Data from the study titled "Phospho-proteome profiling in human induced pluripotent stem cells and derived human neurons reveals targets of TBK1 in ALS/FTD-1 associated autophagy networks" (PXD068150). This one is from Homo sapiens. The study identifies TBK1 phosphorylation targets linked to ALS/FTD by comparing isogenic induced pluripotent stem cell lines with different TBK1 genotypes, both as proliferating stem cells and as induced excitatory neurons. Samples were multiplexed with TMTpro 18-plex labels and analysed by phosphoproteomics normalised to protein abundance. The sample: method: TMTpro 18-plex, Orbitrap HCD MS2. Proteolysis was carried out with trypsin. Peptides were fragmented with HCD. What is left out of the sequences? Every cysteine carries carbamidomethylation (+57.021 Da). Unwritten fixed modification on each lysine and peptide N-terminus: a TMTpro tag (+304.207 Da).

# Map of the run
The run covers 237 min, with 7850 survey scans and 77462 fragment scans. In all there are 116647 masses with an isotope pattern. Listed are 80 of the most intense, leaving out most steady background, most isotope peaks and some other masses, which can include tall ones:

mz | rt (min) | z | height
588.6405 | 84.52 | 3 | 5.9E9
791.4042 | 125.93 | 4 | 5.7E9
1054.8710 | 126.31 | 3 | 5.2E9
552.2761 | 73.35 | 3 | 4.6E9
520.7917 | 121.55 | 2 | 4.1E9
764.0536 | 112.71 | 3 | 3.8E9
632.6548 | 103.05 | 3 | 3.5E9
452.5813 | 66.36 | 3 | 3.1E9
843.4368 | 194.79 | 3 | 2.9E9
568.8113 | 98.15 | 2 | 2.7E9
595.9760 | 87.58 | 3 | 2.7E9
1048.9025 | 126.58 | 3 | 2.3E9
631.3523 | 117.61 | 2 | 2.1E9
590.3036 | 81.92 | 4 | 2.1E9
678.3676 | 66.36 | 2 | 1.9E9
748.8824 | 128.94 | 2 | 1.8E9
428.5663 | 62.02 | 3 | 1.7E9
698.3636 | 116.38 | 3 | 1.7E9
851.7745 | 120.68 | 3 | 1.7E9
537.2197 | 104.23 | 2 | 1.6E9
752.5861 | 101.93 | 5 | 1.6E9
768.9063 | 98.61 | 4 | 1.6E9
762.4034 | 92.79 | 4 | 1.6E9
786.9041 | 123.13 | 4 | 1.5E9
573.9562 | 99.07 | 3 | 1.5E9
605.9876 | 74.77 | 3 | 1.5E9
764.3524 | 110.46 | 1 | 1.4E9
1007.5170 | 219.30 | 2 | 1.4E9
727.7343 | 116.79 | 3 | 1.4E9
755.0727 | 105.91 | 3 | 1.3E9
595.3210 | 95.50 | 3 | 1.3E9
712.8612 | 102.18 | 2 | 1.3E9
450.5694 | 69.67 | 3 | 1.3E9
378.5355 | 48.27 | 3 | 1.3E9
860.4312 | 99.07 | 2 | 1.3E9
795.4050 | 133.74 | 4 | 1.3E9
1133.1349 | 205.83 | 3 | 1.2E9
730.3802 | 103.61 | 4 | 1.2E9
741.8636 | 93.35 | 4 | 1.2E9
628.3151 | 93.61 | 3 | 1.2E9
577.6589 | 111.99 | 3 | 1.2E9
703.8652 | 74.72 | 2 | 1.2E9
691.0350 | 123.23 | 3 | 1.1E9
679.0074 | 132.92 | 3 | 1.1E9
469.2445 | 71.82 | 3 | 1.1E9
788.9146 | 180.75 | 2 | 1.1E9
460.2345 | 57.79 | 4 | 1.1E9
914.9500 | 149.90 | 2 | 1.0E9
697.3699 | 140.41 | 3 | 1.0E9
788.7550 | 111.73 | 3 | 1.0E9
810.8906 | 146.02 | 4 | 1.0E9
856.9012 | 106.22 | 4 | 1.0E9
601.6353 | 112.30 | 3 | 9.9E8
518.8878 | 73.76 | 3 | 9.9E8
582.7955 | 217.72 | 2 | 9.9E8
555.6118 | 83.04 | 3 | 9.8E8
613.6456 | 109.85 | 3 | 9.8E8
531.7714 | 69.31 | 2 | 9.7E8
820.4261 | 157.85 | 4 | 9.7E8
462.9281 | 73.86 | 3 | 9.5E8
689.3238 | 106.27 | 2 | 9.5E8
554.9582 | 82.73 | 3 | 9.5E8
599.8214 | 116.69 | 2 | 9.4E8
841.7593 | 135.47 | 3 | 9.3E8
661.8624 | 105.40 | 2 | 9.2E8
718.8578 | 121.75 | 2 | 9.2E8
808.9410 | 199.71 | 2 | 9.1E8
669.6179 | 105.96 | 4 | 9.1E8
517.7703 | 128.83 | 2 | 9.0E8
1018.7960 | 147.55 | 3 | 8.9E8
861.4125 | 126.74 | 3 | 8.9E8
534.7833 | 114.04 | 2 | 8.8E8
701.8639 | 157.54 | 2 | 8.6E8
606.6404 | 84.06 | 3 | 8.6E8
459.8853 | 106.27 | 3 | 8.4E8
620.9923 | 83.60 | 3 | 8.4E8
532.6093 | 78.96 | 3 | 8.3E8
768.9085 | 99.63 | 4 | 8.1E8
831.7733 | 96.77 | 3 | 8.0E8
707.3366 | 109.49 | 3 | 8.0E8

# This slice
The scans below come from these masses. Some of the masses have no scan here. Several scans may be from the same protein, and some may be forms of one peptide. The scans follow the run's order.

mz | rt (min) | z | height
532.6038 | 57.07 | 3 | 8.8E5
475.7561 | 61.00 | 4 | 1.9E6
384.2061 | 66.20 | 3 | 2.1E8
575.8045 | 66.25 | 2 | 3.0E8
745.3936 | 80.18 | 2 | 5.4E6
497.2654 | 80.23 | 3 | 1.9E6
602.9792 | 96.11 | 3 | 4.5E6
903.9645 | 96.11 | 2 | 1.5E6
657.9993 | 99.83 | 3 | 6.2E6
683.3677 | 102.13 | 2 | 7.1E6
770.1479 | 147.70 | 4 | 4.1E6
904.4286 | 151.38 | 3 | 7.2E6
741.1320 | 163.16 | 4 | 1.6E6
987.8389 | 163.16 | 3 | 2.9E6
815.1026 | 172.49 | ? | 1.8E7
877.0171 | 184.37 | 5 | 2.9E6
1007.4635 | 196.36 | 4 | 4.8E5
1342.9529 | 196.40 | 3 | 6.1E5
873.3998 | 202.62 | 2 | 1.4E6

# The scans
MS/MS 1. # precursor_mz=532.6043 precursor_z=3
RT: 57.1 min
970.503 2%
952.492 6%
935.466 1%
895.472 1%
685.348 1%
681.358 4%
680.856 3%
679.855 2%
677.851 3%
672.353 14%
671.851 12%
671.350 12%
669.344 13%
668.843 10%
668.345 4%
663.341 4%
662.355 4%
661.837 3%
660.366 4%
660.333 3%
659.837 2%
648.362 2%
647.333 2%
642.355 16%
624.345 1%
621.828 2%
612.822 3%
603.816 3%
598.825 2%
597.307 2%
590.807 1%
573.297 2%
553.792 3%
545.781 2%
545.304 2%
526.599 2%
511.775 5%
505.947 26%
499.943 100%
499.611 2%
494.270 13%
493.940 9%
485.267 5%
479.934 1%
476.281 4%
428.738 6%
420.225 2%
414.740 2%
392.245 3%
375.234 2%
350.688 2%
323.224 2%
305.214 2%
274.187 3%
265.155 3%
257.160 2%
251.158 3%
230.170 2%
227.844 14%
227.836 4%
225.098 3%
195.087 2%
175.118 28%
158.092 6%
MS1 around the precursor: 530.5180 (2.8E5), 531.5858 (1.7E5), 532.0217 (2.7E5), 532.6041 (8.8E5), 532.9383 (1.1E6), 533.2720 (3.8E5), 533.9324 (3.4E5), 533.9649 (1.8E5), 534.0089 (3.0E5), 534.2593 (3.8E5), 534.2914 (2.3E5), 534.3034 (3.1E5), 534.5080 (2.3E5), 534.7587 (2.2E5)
Peak identities:
* 175.118 = y1 +R
* 274.187 = y2 +V
* 375.234 = y3 +T
* 476.281 = y4 +T
* 392.245 = b1 +S
* 265.155 = b2++ +H
* 350.688 = b4++ +GN
* 428.738 = b5++ +R
* 158.092 = y1-NH3
* 257.160 = y2-NH3
* 545.304 = y5-H3PO4
* 642.355 = y6-H3PO4
* 485.267 = y9-H3PO4++
* 553.792 = y10-H3PO4++
* 420.225 = b5-NH3++
* 511.775 = b7-H3PO4++
* 612.822 = b9-H3PO4++
* 662.355 = b10-H3PO4++
* 499.943 = prec-H3PO4+++
* 526.599 = prec-H2O+++
* 195.087 = internal-HG
* 305.214 = tag ion
Best hit: SHGNRPS(ph)TTVR
Conf.: firm, 99%
From: Katanin p60 ATPase-containing subunit A1 (KATNA1, O75449)

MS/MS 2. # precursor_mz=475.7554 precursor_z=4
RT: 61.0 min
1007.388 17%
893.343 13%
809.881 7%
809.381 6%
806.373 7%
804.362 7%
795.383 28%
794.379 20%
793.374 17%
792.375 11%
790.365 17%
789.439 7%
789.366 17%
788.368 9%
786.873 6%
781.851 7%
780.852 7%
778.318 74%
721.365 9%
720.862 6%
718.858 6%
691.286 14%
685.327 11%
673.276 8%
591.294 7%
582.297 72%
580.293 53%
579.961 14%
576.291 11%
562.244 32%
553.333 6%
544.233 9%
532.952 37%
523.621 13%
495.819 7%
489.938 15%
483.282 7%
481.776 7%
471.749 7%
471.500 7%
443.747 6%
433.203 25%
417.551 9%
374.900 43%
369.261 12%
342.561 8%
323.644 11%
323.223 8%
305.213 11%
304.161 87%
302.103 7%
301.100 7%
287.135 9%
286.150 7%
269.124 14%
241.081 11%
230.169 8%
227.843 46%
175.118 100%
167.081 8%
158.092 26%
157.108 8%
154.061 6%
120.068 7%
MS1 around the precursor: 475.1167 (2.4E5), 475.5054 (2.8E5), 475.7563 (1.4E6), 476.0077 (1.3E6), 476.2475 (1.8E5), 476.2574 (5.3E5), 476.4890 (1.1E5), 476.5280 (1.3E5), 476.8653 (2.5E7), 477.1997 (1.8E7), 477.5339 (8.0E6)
Peak identities:
* 175.118 = y1 +R
* 304.161 = y2 +E
* 433.203 = y3 +E
* 562.244 = y4 +E
* 691.286 = y5 +E
* 778.318 = y6 +S
* 893.343 = y7 +D
* 1007.388 = y8 +N
* 369.261 = b1++ +K
* 374.900 = b4+++ +RND
* 489.938 = b7+++ +SEE
* 532.952 = b8+++ +E
* 157.108 = y1-H2O
* 158.092 = y1-NH3
* 286.150 = y2-H2O
* 287.135 = y2-NH3
* 544.233 = y4-H2O
* 673.276 = y5-H2O
* 495.819 = b3-NH3++
* 553.333 = b4-NH3++
* 471.500 = prec-NH3++++
* 305.213 = tag ion
* 471.749 = prec-NH3++++ 13C
Best hit: KRNDSEEEER
Conf.: firm, 99%
From: PAX3- and PAX7-binding protein 1 (PAXBP1, Q9Y5B6)

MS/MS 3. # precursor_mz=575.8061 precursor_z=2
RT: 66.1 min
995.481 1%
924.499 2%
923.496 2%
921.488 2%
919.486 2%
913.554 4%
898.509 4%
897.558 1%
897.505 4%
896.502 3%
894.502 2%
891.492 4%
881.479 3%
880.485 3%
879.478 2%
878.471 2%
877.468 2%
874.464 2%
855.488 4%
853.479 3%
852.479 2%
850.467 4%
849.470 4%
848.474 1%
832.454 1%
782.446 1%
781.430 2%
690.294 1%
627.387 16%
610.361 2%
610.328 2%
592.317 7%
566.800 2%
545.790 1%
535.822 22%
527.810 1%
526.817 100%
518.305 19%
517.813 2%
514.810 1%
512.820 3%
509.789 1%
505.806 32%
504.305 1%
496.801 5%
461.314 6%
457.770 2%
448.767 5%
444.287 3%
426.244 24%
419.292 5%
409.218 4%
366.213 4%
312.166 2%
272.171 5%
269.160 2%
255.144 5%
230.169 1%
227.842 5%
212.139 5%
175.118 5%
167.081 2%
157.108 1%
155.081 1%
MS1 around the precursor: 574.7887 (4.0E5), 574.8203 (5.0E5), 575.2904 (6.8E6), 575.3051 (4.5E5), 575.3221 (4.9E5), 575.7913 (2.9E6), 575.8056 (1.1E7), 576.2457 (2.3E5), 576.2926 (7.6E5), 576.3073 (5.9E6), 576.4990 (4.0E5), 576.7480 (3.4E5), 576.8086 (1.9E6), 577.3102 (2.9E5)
Peak identities:
* 175.118 = y1 +R
* 272.171 = y2 +P
* 426.244 = y4 +PG
* 690.294 = y6 +PS(ph)
* 461.314 = b1 +R
* 157.108 = y1-H2O
* 255.144 = y2-NH3
* 312.166 = y3-NH3
* 409.218 = y4-NH3
* 592.317 = y6-H3PO4
* 627.387 = b3-H3PO4
* 526.817 = prec-H3PO4++
* 566.800 = prec-H2O++
* 155.081 = internal-PG
Best hit: RPS(ph)PGPR
Conf.: firm, 99%
From: Katanin p60 ATPase-containing subunit A1 (KATNA1, O75449)

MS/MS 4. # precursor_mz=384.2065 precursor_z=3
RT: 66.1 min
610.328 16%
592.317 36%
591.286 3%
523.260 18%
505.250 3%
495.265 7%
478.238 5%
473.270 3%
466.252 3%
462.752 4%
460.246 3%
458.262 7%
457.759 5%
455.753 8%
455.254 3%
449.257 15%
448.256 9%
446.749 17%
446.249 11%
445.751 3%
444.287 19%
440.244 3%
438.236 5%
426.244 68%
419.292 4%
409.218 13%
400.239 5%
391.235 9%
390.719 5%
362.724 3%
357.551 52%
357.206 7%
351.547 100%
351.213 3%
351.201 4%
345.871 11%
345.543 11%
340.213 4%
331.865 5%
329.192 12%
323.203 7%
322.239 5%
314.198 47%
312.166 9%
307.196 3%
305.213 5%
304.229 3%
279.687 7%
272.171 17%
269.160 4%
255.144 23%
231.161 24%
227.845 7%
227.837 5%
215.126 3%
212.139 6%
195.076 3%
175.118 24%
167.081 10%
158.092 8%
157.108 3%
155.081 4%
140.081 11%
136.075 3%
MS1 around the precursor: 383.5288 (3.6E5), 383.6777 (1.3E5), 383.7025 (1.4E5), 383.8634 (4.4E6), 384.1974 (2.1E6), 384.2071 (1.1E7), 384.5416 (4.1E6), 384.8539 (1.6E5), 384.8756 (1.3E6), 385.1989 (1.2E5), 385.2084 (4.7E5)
Same neutral mass as scan 3, in a different charge state and at about the same time. Shared peaks include scan 3's y1, y2 and y4.
Peak identities:
* 175.118 = y1 +R
* 272.171 = y2 +P
* 329.192 = y3 +G
* 426.244 = y4 +P
* 231.161 = b1++ +R
* 279.687 = b2++ +P
* 157.108 = y1-H2O
* 158.092 = y1-NH3
* 255.144 = y2-NH3
* 312.166 = y3-NH3
* 409.218 = y4-NH3
* 495.265 = y5-H3PO4
* 592.317 = y6-H3PO4
* 314.198 = b3-H3PO4++
* 362.724 = b4-H3PO4++
* 391.235 = b5-H3PO4++
* 351.547 = prec-H3PO4+++
* 155.081 = internal-PG
* 305.213 = tag ion
Best hit: RPS(ph)PGPR
Conf.: firm, 99%
From: Katanin p60 ATPase-containing subunit A1 (KATNA1, O75449)

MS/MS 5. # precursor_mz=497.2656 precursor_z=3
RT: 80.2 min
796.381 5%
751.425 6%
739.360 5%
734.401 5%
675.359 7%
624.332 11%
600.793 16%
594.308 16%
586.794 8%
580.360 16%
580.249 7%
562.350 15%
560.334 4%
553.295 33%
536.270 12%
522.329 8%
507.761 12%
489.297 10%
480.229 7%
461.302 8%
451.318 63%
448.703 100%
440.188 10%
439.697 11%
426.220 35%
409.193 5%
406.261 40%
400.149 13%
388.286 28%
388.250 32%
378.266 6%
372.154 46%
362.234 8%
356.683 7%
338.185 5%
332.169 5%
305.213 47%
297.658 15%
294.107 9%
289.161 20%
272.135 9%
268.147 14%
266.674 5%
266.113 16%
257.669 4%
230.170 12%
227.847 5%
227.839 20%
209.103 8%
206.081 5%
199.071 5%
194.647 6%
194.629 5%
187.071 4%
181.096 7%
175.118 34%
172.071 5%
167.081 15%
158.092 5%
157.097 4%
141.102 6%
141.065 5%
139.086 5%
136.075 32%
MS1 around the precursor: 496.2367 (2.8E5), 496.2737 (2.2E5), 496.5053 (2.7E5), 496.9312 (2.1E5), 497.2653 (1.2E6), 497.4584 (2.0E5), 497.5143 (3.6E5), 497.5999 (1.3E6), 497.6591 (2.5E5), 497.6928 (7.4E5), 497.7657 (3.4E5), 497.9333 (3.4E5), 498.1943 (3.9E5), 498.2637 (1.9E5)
Peak identities:
* 451.318 = y1 +K
* 580.360 = y2 +E
* 751.425 = y4 +GN
* 406.261 = b1 +T
* 553.295 = b2 +M(ox)
* 624.332 = b3 +A
* 739.360 = b4 +D
* 796.381 = b5 +G
* 562.350 = y2-H2O
* 734.401 = y4-NH3
* 489.297 = b2-CH4SO
* 560.334 = b3-CH4SO
* 675.359 = b4-CH4SO
* 378.266 = a1
* 305.213 = tag ion
Best hit: TM(ox)ADGNEK
Conf.: firm, 99%
From: 14-3-3 protein eta (YWHAH, Q04917)

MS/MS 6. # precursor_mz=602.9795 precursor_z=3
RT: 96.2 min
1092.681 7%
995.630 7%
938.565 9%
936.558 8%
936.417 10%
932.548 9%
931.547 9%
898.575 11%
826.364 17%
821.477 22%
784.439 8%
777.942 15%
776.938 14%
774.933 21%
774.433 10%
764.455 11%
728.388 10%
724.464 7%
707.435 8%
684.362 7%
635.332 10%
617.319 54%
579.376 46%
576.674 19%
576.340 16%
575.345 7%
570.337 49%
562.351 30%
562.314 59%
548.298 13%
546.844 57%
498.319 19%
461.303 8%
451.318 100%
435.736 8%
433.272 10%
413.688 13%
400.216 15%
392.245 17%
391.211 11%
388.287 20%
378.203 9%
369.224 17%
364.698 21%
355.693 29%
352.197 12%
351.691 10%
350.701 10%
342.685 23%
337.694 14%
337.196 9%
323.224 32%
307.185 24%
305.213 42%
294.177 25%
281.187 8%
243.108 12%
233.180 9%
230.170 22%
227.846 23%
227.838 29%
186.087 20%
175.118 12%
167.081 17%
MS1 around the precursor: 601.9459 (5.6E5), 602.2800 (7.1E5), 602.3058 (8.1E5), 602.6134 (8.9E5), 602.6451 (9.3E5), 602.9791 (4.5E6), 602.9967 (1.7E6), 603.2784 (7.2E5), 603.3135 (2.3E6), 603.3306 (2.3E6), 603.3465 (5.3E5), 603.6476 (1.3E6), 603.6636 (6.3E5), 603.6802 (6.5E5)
Peak identities:
* 451.318 = y1 +K
* 579.376 = y2 +Q
* 707.435 = y3 +Q
* 764.455 = y4 +G
* 821.477 = y5 +G
* 392.245 = b1 +S
* 562.351 = y2-NH3
* 562.314 = b3-H3PO4
* 826.364 = b5-H2O
* 186.087 = internal-AGG
* 243.108 = internal-GGQ
* 305.213 = tag ion
Best hit: STS(ph)PSAAGGQQK
Conf.: good, 85%
Could also be: ST(ph)SPSAAGGQQK (speculative, 10%)
The site of the modification is ambiguous.
From: Zinc finger protein 800 (ZNF800, Q2TB10)

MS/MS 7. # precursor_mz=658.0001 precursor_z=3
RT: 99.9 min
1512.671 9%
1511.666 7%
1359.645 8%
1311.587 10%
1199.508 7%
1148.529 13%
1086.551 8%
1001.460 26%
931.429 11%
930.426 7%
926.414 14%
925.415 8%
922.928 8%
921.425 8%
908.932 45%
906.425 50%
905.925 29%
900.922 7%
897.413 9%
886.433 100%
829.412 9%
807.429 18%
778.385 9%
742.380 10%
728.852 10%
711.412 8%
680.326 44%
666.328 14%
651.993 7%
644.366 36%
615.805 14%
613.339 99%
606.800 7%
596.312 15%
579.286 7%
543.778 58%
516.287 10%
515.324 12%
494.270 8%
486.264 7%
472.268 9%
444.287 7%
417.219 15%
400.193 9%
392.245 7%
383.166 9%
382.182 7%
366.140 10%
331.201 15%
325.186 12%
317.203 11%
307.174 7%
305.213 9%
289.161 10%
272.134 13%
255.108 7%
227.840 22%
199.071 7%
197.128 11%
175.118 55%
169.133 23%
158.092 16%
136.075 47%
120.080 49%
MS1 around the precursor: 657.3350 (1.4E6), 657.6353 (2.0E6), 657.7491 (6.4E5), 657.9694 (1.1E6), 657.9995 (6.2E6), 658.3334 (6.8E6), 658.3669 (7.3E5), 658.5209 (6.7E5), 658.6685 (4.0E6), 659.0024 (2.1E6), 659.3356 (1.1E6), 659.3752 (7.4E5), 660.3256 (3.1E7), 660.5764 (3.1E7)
Peak identities:
* 175.118 = y1 +R
* 289.161 = y2 +N
* 417.219 = y3 +Q
* 516.287 = y4 +V
* 613.339 = y5 +P
* 307.174 = y5++
* 742.380 = y6 +E
* 829.412 = y7 +S
* 886.433 = y8 +G
* 1001.460 = y9 +D
* 1148.529 = y10 +F
* 1311.587 = y11 +Y
* 1511.666 = y13 +AE
* 331.201 = b3++ +RAE
* 486.264 = b5++ +YF
* 1086.551 = b6 +D
* 543.778 = b6++
* 615.805 = b8++ +GS
* 1359.645 = b9 +E
* 680.326 = b9++
* 728.852 = b10++ +P
* 778.385 = b11++ +V
* 158.092 = y1-NH3
* 272.134 = y2-NH3
* 400.193 = y3-NH3
* 596.312 = y5-NH3
* 515.324 = b2-NH3
* 644.366 = b3-NH3
* 807.429 = b4-NH3
* 606.800 = b8-H2O++
* 651.993 = prec-H2O+++
* 169.133 = internal-PV-CO
* 197.128 = internal-PV
* 325.186 = internal-PVQ
* 120.080 = F immonium
* 136.075 = Y immonium
* 305.213 = tag ion
* 1512.671 = y13 13C
Best hit: RAEYFDGSEPVQNR
Conf.: firm, 99%
From: Pre-mRNA-splicing factor SYF1 (XAB2, Q9HCS7)

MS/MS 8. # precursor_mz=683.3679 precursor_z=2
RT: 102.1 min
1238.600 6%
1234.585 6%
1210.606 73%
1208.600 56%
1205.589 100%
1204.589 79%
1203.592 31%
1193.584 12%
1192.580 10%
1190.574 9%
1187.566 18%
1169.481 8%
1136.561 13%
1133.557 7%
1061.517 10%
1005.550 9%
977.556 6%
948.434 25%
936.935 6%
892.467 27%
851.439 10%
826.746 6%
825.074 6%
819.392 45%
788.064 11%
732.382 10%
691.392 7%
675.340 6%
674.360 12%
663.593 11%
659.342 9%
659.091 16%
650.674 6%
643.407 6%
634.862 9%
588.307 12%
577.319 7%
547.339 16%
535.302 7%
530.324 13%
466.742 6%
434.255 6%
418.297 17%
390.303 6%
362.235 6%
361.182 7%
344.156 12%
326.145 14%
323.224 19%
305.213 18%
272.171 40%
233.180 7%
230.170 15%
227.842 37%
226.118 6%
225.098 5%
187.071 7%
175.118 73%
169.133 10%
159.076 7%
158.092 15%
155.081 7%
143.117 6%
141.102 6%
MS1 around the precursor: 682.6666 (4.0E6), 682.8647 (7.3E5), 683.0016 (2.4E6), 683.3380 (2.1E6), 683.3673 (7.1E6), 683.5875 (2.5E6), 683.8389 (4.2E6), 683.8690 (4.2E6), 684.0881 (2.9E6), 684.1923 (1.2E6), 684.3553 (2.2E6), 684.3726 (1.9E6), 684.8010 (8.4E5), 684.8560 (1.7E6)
Peak identities:
* 175.118 = y1 +R
* 361.182 = y3 +GE
* 588.307 = y6 +GGI
* 675.340 = y7 +S
* 819.392 = y9 +GS
* 948.434 = y10 +E
* 418.297 = b1 +L
* 547.339 = b2 +E
* 691.392 = b4 +GS
* 892.467 = b7 +SGG
* 1005.550 = b8 +I
* 158.092 = y1-NH3
* 344.156 = y3-NH3
* 390.303 = a1
* 977.556 = a8
* 674.360 = prec-H2O++
* 305.213 = tag ion
Best hit: LEGSSGGIGER
Conf.: firm, 99%
From: PAX3- and PAX7-binding protein 1 (PAXBP1, Q9Y5B6)

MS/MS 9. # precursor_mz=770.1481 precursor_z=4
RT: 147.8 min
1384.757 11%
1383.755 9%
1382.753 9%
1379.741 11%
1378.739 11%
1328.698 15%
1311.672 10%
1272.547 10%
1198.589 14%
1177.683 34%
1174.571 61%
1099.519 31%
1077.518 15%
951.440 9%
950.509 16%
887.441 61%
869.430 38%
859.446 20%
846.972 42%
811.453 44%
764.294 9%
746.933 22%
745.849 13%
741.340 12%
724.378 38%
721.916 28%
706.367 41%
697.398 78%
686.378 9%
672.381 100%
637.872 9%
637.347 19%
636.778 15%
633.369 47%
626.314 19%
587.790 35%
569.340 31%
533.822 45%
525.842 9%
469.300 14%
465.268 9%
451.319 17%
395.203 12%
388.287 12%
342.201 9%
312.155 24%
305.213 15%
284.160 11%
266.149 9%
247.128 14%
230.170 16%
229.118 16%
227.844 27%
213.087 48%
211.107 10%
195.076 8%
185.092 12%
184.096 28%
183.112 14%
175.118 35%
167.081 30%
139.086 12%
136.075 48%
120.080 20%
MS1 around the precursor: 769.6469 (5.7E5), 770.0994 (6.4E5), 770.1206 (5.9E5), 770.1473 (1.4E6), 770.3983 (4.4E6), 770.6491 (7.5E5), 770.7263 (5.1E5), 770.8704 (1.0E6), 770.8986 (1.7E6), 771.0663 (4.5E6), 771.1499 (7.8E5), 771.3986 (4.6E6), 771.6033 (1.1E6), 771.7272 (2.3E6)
Peak identities:
* 175.118 = y1 +R
* 626.314 = y4 +QWH
* 741.340 = y5 +D
* 1272.547 = y10
* 636.778 = y10++
* 469.300 = b3++ +EKA
* 533.822 = b4++ +E
* 569.340 = b5++ +A
* 633.369 = b6++ +Q
* 697.398 = b7++ +Q
* 746.933 = b8++ +V
* 811.453 = b9++ +E
* 846.972 = b10++ +A
* 1077.518 = y9-H3PO4
* 1174.571 = y10-H3PO4
* 587.790 = y10-H3PO4++
* 305.213 = tag ion
Best hit: EKAEAQQVEALPGPS(ph)LDQWHR
Conf.: firm, 98%
From: ADP-ribosylation factor-like protein 6-interacting protein 4 (ARL6IP4, Q66PJ3)

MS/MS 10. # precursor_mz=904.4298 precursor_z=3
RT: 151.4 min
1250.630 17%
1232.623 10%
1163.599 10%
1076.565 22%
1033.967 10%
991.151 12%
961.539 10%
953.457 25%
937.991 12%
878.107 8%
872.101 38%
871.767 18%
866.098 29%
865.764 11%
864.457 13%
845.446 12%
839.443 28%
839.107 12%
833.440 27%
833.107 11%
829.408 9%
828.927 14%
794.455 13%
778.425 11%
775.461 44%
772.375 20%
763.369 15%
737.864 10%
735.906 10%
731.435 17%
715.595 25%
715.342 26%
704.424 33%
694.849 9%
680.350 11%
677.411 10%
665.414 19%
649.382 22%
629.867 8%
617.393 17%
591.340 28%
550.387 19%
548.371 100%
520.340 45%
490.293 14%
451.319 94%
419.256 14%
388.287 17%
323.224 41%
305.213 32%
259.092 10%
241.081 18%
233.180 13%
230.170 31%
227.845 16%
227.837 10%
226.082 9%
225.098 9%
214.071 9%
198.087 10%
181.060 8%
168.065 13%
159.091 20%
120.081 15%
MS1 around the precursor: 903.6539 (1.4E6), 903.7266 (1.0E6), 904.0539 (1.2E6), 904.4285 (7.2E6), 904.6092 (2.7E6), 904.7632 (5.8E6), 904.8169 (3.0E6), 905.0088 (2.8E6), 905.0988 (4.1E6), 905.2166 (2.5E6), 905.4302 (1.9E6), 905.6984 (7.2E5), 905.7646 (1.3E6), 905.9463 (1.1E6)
Peak identities:
* 451.319 = y1 +K
* 548.371 = y2 +P
* 829.408 = y4 +NS(ph)
* 419.256 = b1 +N
* 490.293 = b2 +A
* 591.340 = b3 +T
* 704.424 = b4 +L
* 775.461 = b5 +A
* 961.539 = b6 +W
* 1076.565 = b7 +D
* 1163.599 = b8 +S
* 1250.630 = b9 +S
* 737.864 = b11++ +HS
* 617.393 = y3-H3PO4
* 731.435 = y4-H3PO4
* 1232.623 = b9-H2O
* 772.375 = b12-H3PO4++
* 871.767 = prec-H3PO4+++
* 225.098 = internal-SH
* 159.091 = W immonium
* 305.213 = tag ion
* 872.101 = prec-H3PO4+++ 13C
Best hit: NATLAWDSSHSS(ph)IQNS(ph)PK
Conf.: good, 90%
Could also be: NATLAWDSSHS(ph)SIQNS(ph)PK (speculative, 5%)
The site of the modification is ambiguous.
From: ATP-binding cassette sub-family C member 5 (ABCC5, O15440)

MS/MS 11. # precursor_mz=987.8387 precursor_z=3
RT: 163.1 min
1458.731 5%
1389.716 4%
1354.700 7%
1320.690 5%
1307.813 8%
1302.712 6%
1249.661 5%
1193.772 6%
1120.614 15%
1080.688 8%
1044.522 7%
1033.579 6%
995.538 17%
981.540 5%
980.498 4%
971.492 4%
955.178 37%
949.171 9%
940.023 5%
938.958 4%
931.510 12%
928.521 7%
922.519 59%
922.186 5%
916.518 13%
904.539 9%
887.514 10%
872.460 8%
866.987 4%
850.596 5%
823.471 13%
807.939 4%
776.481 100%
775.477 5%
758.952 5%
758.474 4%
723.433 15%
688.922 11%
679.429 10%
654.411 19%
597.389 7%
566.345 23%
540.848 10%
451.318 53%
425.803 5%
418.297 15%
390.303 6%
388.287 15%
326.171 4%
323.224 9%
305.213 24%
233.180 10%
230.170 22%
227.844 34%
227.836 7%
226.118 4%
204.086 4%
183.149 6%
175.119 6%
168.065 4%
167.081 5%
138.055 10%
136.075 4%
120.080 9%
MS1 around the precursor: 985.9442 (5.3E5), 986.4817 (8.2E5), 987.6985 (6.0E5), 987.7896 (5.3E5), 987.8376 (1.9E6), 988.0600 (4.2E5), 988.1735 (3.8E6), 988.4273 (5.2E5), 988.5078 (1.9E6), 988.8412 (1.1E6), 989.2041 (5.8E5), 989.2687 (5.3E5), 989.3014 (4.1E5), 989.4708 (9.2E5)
Peak identities:
* 451.318 = y1 +K
* 566.345 = y2 +D
* 679.429 = y3 +L
* 776.481 = y4 +P
* 904.539 = y5 +Q
* 1033.579 = y6 +E
* 1120.614 = y7 +S
* 1249.661 = y8 +E
* 1320.690 = y9 +A
* 418.297 = b1 +I
* 850.596 = b2 +K
* 425.803 = b2++
* 1080.688 = b4 +TE
* 540.848 = b4++
* 1193.772 = b5 +L
* 597.389 = b5++
* 1307.813 = b6 +N
* 654.411 = b6++
* 758.474 = y4-H2O
* 887.514 = y5-NH3
* 1389.716 = y10-H3PO4
* 688.922 = b7-H3PO4++
* 807.939 = b9-H3PO4++
* 872.460 = b10-H3PO4++
* 980.498 = b12-H3PO4++
* 1044.522 = b13-H3PO4++
* 390.303 = a1
* 955.178 = prec-H3PO4+++
* 226.118 = internal-QP
* 326.171 = internal-PLD
* 305.213 = tag ion
Best hit: IKTELNS(ph)S(ph)AESEQPLDK
Conf.: firm, 99%
From: PAX3- and PAX7-binding protein 1 (PAXBP1, Q9Y5B6)

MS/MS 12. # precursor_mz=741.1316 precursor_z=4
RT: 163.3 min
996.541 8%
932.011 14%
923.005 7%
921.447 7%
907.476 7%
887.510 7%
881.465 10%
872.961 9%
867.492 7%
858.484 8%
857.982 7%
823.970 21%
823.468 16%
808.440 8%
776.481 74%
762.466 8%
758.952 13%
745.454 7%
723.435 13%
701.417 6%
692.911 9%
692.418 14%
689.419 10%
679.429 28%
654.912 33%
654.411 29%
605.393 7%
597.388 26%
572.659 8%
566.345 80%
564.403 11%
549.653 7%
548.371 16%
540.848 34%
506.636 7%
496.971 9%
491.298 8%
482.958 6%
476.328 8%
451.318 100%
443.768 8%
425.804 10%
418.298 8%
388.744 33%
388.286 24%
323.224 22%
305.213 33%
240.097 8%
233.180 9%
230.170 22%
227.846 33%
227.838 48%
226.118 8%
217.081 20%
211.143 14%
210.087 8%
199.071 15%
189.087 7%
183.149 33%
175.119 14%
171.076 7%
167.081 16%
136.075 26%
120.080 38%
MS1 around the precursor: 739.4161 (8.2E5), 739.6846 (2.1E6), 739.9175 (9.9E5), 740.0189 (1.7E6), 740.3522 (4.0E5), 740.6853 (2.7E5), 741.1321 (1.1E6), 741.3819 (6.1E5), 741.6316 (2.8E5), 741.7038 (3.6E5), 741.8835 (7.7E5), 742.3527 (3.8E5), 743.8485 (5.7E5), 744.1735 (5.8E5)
Peak identities:
* 451.318 = y1 +K
* 566.345 = y2 +D
* 679.429 = y3 +L
* 776.481 = y4 +P
* 388.744 = y4++
* 418.298 = b1 +I
* 425.804 = b2++ +K
* 476.328 = b3++ +T
* 540.848 = b4++ +E
* 597.388 = b5++ +L
* 654.411 = b6++ +N
* 921.447 = b10++
* 887.510 = y5-NH3
* 443.768 = y5-H2O++
* 305.213 = tag ion
* 654.912 = b6++ 13C
Best hit: IKTELNS(ph)S(ph)AESEQPLDK
Conf.: tentative, 40%
Could also be: IKTELNSS(ph)AES(ph)EQPLDK (speculative, 35%); IKTELNS(ph)SAES(ph)EQPLDK (speculative, 25%)
The site of the modification is ambiguous.
From: PAX3- and PAX7-binding protein 1 (PAXBP1, Q9Y5B6)

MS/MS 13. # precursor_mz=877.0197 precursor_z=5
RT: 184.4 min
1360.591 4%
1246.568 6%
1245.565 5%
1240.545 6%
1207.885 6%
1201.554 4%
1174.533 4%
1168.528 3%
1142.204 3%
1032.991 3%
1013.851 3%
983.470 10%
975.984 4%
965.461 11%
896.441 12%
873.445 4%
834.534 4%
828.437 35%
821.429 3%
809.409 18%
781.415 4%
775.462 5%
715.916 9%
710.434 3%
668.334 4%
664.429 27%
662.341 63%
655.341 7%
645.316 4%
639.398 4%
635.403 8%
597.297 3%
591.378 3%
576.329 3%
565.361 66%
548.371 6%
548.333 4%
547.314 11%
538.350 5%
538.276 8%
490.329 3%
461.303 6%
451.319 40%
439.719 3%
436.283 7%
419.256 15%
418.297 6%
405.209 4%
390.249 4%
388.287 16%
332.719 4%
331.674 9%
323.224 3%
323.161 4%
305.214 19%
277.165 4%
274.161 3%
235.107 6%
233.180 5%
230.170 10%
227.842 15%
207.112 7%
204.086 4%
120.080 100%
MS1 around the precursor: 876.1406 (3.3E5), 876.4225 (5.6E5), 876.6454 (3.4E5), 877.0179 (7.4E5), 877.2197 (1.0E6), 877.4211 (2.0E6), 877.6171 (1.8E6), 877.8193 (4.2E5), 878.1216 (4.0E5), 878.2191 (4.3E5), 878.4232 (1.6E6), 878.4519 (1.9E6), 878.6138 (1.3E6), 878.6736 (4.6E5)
Peak identities:
* 451.319 = y1 +K
* 565.361 = y2 +N
* 664.429 = y3 +V
* 332.719 = y3++
* 834.534 = y5 +AV
* 715.916 = y10++
* 419.256 = b1 +N
* 547.314 = b2 +Q
* 662.341 = b3 +D
* 809.409 = b4 +F
* 896.441 = b5 +S
* 983.470 = b6 +S
* 1245.565 = b8 +FD
* 1360.591 = b9 +D
* 975.984 = b12++ +TGK
* 548.333 = y2-NH3
* 645.316 = b3-NH3
* 965.461 = b6-H2O
* 781.415 = a4
* 207.112 = internal-FS-CO
* 235.107 = internal-FS
* 490.329 = internal-GK
* 591.378 = internal-TGK
* 597.297 = internal-PIRDD
* 668.334 = internal-PIRDDA
* 120.080 = F immonium
* 305.214 = tag ion
* 1246.568 = b8 13C
Best hit: NQDFSSFDDTGKSS(ph)LGDM(ox)FS(ph)PIRDDAVVNK
Conf.: tentative, 45%
Could also be: NQDFSSFDDTGKS(ph)SLGDM(ox)FS(ph)PIRDDAVVNK (speculative, 30%); NQDFSSFDDTGKS(ph)S(ph)LGDM(ox)FSPIRDDAVVNK (speculative, 5%)
The site of the modification is ambiguous.
From: Protein NEDD1 (NEDD1, Q8NHV4)

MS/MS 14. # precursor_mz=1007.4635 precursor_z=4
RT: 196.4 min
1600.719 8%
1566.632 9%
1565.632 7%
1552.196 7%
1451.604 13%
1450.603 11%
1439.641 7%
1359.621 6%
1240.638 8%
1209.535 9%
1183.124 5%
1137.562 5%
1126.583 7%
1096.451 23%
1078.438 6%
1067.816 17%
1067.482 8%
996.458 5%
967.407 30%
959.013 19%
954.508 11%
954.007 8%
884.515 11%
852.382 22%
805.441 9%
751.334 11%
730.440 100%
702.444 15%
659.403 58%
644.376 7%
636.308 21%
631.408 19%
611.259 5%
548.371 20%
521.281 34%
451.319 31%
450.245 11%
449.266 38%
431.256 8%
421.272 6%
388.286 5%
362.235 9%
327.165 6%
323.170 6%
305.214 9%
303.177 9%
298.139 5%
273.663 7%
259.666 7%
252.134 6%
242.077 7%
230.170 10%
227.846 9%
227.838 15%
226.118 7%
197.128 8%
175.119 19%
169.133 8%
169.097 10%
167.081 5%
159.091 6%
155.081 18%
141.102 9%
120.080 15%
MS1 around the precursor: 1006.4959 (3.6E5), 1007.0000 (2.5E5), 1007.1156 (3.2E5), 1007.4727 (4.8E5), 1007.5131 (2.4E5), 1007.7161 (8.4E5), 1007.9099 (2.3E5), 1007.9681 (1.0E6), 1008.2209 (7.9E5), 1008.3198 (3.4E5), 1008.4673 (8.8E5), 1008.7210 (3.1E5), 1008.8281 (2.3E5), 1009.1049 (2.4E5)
Peak identities:
* 175.119 = y1 +R
* 303.177 = y2 +Q
* 450.245 = y3 +F
* 521.281 = y4 +A
* 636.308 = y5 +D
* 751.334 = y6 +D
* 852.382 = y7 +T
* 967.407 = y8 +D
* 1096.451 = y9 +E
* 1209.535 = y10 +L
* 362.235 = b1 +G
* 449.266 = b2 +S
* 659.403 = b4 +PL
* 730.440 = b5 +A
* 884.515 = b7 +PG
* 805.441 = b14++
* 954.007 = b17++ +PAE
* 1078.438 = y9-H2O
* 1450.603 = y13-H3PO4
* 1565.632 = y14-H3PO4
* 431.256 = b2-H2O
* 421.272 = a2
* 631.408 = a4
* 702.444 = a5
* 141.102 = internal-AP-CO
* 155.081 = internal-PG
* 169.097 = internal-AP
* 226.118 = internal-APG
* 252.134 = internal-PGP
* 298.139 = internal-PAE
* 323.170 = internal-APGP
* 120.080 = F immonium
* 159.091 = W immonium
* 305.214 = tag ion
* 954.508 = b17++ 13C
* 1451.604 = y13-H3PO4 13C
* 1566.632 = y14-H3PO4 13C
Best hit: GSPLAPGPACGALRPAEWGTLDGS(ph)DLEDTDDAFQR
Conf.: good, 95%
Could also be: GSPLAPGPACGALRPAEWGT(ph)LDGSDLEDTDDAFQR (speculative, 5%)
The site of the modification is ambiguous.
From: Isoform 6 of Spermatogenesis-associated protein 13 (SPATA13, Q96N96-6)

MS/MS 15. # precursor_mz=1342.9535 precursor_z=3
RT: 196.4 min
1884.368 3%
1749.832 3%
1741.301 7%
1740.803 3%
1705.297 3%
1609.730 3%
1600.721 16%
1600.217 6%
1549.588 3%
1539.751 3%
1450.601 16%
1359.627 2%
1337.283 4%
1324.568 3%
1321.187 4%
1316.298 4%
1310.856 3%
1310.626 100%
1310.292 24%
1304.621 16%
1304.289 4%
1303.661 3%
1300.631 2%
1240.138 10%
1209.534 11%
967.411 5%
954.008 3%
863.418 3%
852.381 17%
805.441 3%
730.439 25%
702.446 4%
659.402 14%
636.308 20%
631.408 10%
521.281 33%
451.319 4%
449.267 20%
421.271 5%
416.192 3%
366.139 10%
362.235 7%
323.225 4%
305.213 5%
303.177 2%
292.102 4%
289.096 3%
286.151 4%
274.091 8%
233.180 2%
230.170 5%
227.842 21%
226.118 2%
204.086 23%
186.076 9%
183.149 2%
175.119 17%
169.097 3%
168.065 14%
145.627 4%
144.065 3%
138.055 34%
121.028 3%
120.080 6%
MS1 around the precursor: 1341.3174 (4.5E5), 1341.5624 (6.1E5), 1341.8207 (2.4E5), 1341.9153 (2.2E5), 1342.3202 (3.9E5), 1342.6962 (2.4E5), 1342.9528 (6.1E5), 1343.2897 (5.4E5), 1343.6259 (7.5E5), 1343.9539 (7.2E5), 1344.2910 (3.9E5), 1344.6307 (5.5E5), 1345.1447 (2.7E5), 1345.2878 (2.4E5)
The same neutral mass as scan 14, at another charge and at about the same time. Shared peaks include scan 14's b17++, y1, y2, y4, y5, y7, y8 and y10.
Peak identities:
* 175.119 = y1 +R
* 303.177 = y2 +Q
* 521.281 = y4 +AF
* 636.308 = y5 +D
* 852.381 = y7 +TD
* 967.411 = y8 +D
* 1209.534 = y10 +LE
* 1324.568 = y11 +D
* 362.235 = b1 +G
* 449.267 = b2 +S
* 659.402 = b4 +PL
* 730.439 = b5 +A
* 805.441 = b14++
* 954.008 = b17++ +PAE
* 1240.138 = b22++
* 286.151 = y2-NH3
* 1450.601 = y13-H3PO4
* 1600.217 = y30-H3PO4++
* 1740.803 = y33-H3PO4++
* 421.271 = a2
* 631.408 = a4
* 702.446 = a5
* 1310.292 = prec-H3PO4+++
* 1337.283 = prec-NH3+++
* 169.097 = internal-AP
* 226.118 = internal-APG
* 289.096 = internal-ACG
* 120.080 = F immonium
* 305.213 = tag ion
* 1310.626 = prec-H3PO4+++ 13C
* 1600.721 = y30-H3PO4++ 13C
* 1741.301 = y33-H3PO4++ 13C
Best hit: GSPLAPGPACGALRPAEWGTLDGS(ph)DLEDTDDAFQR
Conf.: good, 90%
From: Isoform 6 of Spermatogenesis-associated protein 13 (SPATA13, Q96N96-6)

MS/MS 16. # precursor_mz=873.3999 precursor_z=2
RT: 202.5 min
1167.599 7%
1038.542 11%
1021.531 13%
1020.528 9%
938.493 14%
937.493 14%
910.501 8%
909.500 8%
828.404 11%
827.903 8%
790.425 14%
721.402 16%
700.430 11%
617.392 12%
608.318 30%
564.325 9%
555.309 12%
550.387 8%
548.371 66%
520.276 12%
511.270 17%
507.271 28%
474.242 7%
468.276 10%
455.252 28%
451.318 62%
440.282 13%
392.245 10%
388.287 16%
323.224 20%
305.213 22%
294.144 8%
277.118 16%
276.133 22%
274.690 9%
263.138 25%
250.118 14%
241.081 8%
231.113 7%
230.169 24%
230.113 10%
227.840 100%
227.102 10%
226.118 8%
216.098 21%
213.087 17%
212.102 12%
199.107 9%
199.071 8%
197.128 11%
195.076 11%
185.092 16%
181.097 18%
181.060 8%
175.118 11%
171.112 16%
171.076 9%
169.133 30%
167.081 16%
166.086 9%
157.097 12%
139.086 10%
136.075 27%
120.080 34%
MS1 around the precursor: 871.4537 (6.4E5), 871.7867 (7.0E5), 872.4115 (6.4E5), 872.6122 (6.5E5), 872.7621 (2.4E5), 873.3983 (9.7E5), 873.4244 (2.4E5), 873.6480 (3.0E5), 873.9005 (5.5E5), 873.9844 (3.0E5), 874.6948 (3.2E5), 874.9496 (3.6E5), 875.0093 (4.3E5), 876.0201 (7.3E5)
Peak identities:
* 166.086 = y1 +F
* 294.144 = y2 +Q
* 392.245 = b1 +S
* 507.271 = b2 +D
* 608.318 = b3 +T
* 721.402 = b4 +I
* 276.133 = y2-H2O
* 277.118 = y2-NH3
* 790.425 = b5-H3PO4
* 937.493 = b6-H3PO4
* 1038.542 = b7-H3PO4
* 120.080 = F immonium
* 305.213 = tag ion
* 938.493 = b6-H3PO4 13C
Best hit: SDTIS(ph)FTQTSQF
Conf.: fair, 75%
Could also be: SDTISFT(ph)QTSQF (speculative, 10%); SDTISFTQTS(ph)QF (speculative, 5%); SDTISFTQT(ph)SQF (speculative, 5%)
The site of the modification is ambiguous.
From: Excitatory amino acid transporter 3 (SLC1A1, P43005)

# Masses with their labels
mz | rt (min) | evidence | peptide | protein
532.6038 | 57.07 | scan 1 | SHGNRPS(ph)TTVR | KATNA1
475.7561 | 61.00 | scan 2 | KRNDSEEEER | PAXBP1
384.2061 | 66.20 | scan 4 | RPS(ph)PGPR | KATNA1
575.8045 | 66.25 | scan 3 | RPS(ph)PGPR | KATNA1
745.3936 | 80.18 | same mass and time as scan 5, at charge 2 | TM(ox)ADGNEK | YWHAH
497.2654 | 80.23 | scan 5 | TM(ox)ADGNEK | YWHAH
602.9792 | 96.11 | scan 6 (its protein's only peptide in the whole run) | STS(ph)PSAAGGQQK (site uncertain) | ZNF800 (rests on one peptide)
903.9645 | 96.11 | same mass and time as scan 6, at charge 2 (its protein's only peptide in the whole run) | STS(ph)PSAAGGQQK (site uncertain) | ZNF800 (rests on one peptide)
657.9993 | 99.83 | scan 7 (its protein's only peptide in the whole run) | RAEYFDGSEPVQNR | XAB2 (rests on one peptide)
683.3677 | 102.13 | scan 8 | LEGSSGGIGER | PAXBP1
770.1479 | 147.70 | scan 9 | EKAEAQQVEALPGPS(ph)LDQWHR | ARL6IP4
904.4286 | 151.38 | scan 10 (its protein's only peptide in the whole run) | NATLAWDSSHSS(ph)IQNS(ph)PK (site uncertain) | ABCC5 (rests on one peptide)
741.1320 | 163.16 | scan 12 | IKTELNS(ph)S(ph)AESEQPLDK (site uncertain) | PAXBP1
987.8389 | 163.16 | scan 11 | IKTELNS(ph)S(ph)AESEQPLDK | PAXBP1
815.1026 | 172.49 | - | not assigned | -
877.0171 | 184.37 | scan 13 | NQDFSSFDDTGKSS(ph)LGDM(ox)FS(ph)PIRDDAVVNK (site uncertain) | NEDD1
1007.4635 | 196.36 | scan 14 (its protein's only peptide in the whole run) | GSPLAPGPACGALRPAEWGTLDGS(ph)DLEDTDDAFQR (site uncertain) | SPATA13 (rests on one peptide)
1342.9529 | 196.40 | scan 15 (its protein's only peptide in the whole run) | GSPLAPGPACGALRPAEWGTLDGS(ph)DLEDTDDAFQR | SPATA13 (rests on one peptide)
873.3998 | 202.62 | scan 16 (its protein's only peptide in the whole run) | SDTIS(ph)FTQTSQF (site uncertain) | SLC1A1 (rests on one peptide)

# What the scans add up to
- Scans 1, 3 and 4: 2 peptides of Katanin p60 ATPase-containing subunit A1 (KATNA1, O75449). These scans cover residues 107-113 and 125-135 of its 491 residues.
- Scans 2, 8, 11 and 12: 3 peptides of PAX3- and PAX7-binding protein 1 (PAXBP1, Q9Y5B6). These scans cover residues 12-21, 148-164 and 430-440 of its 917 residues.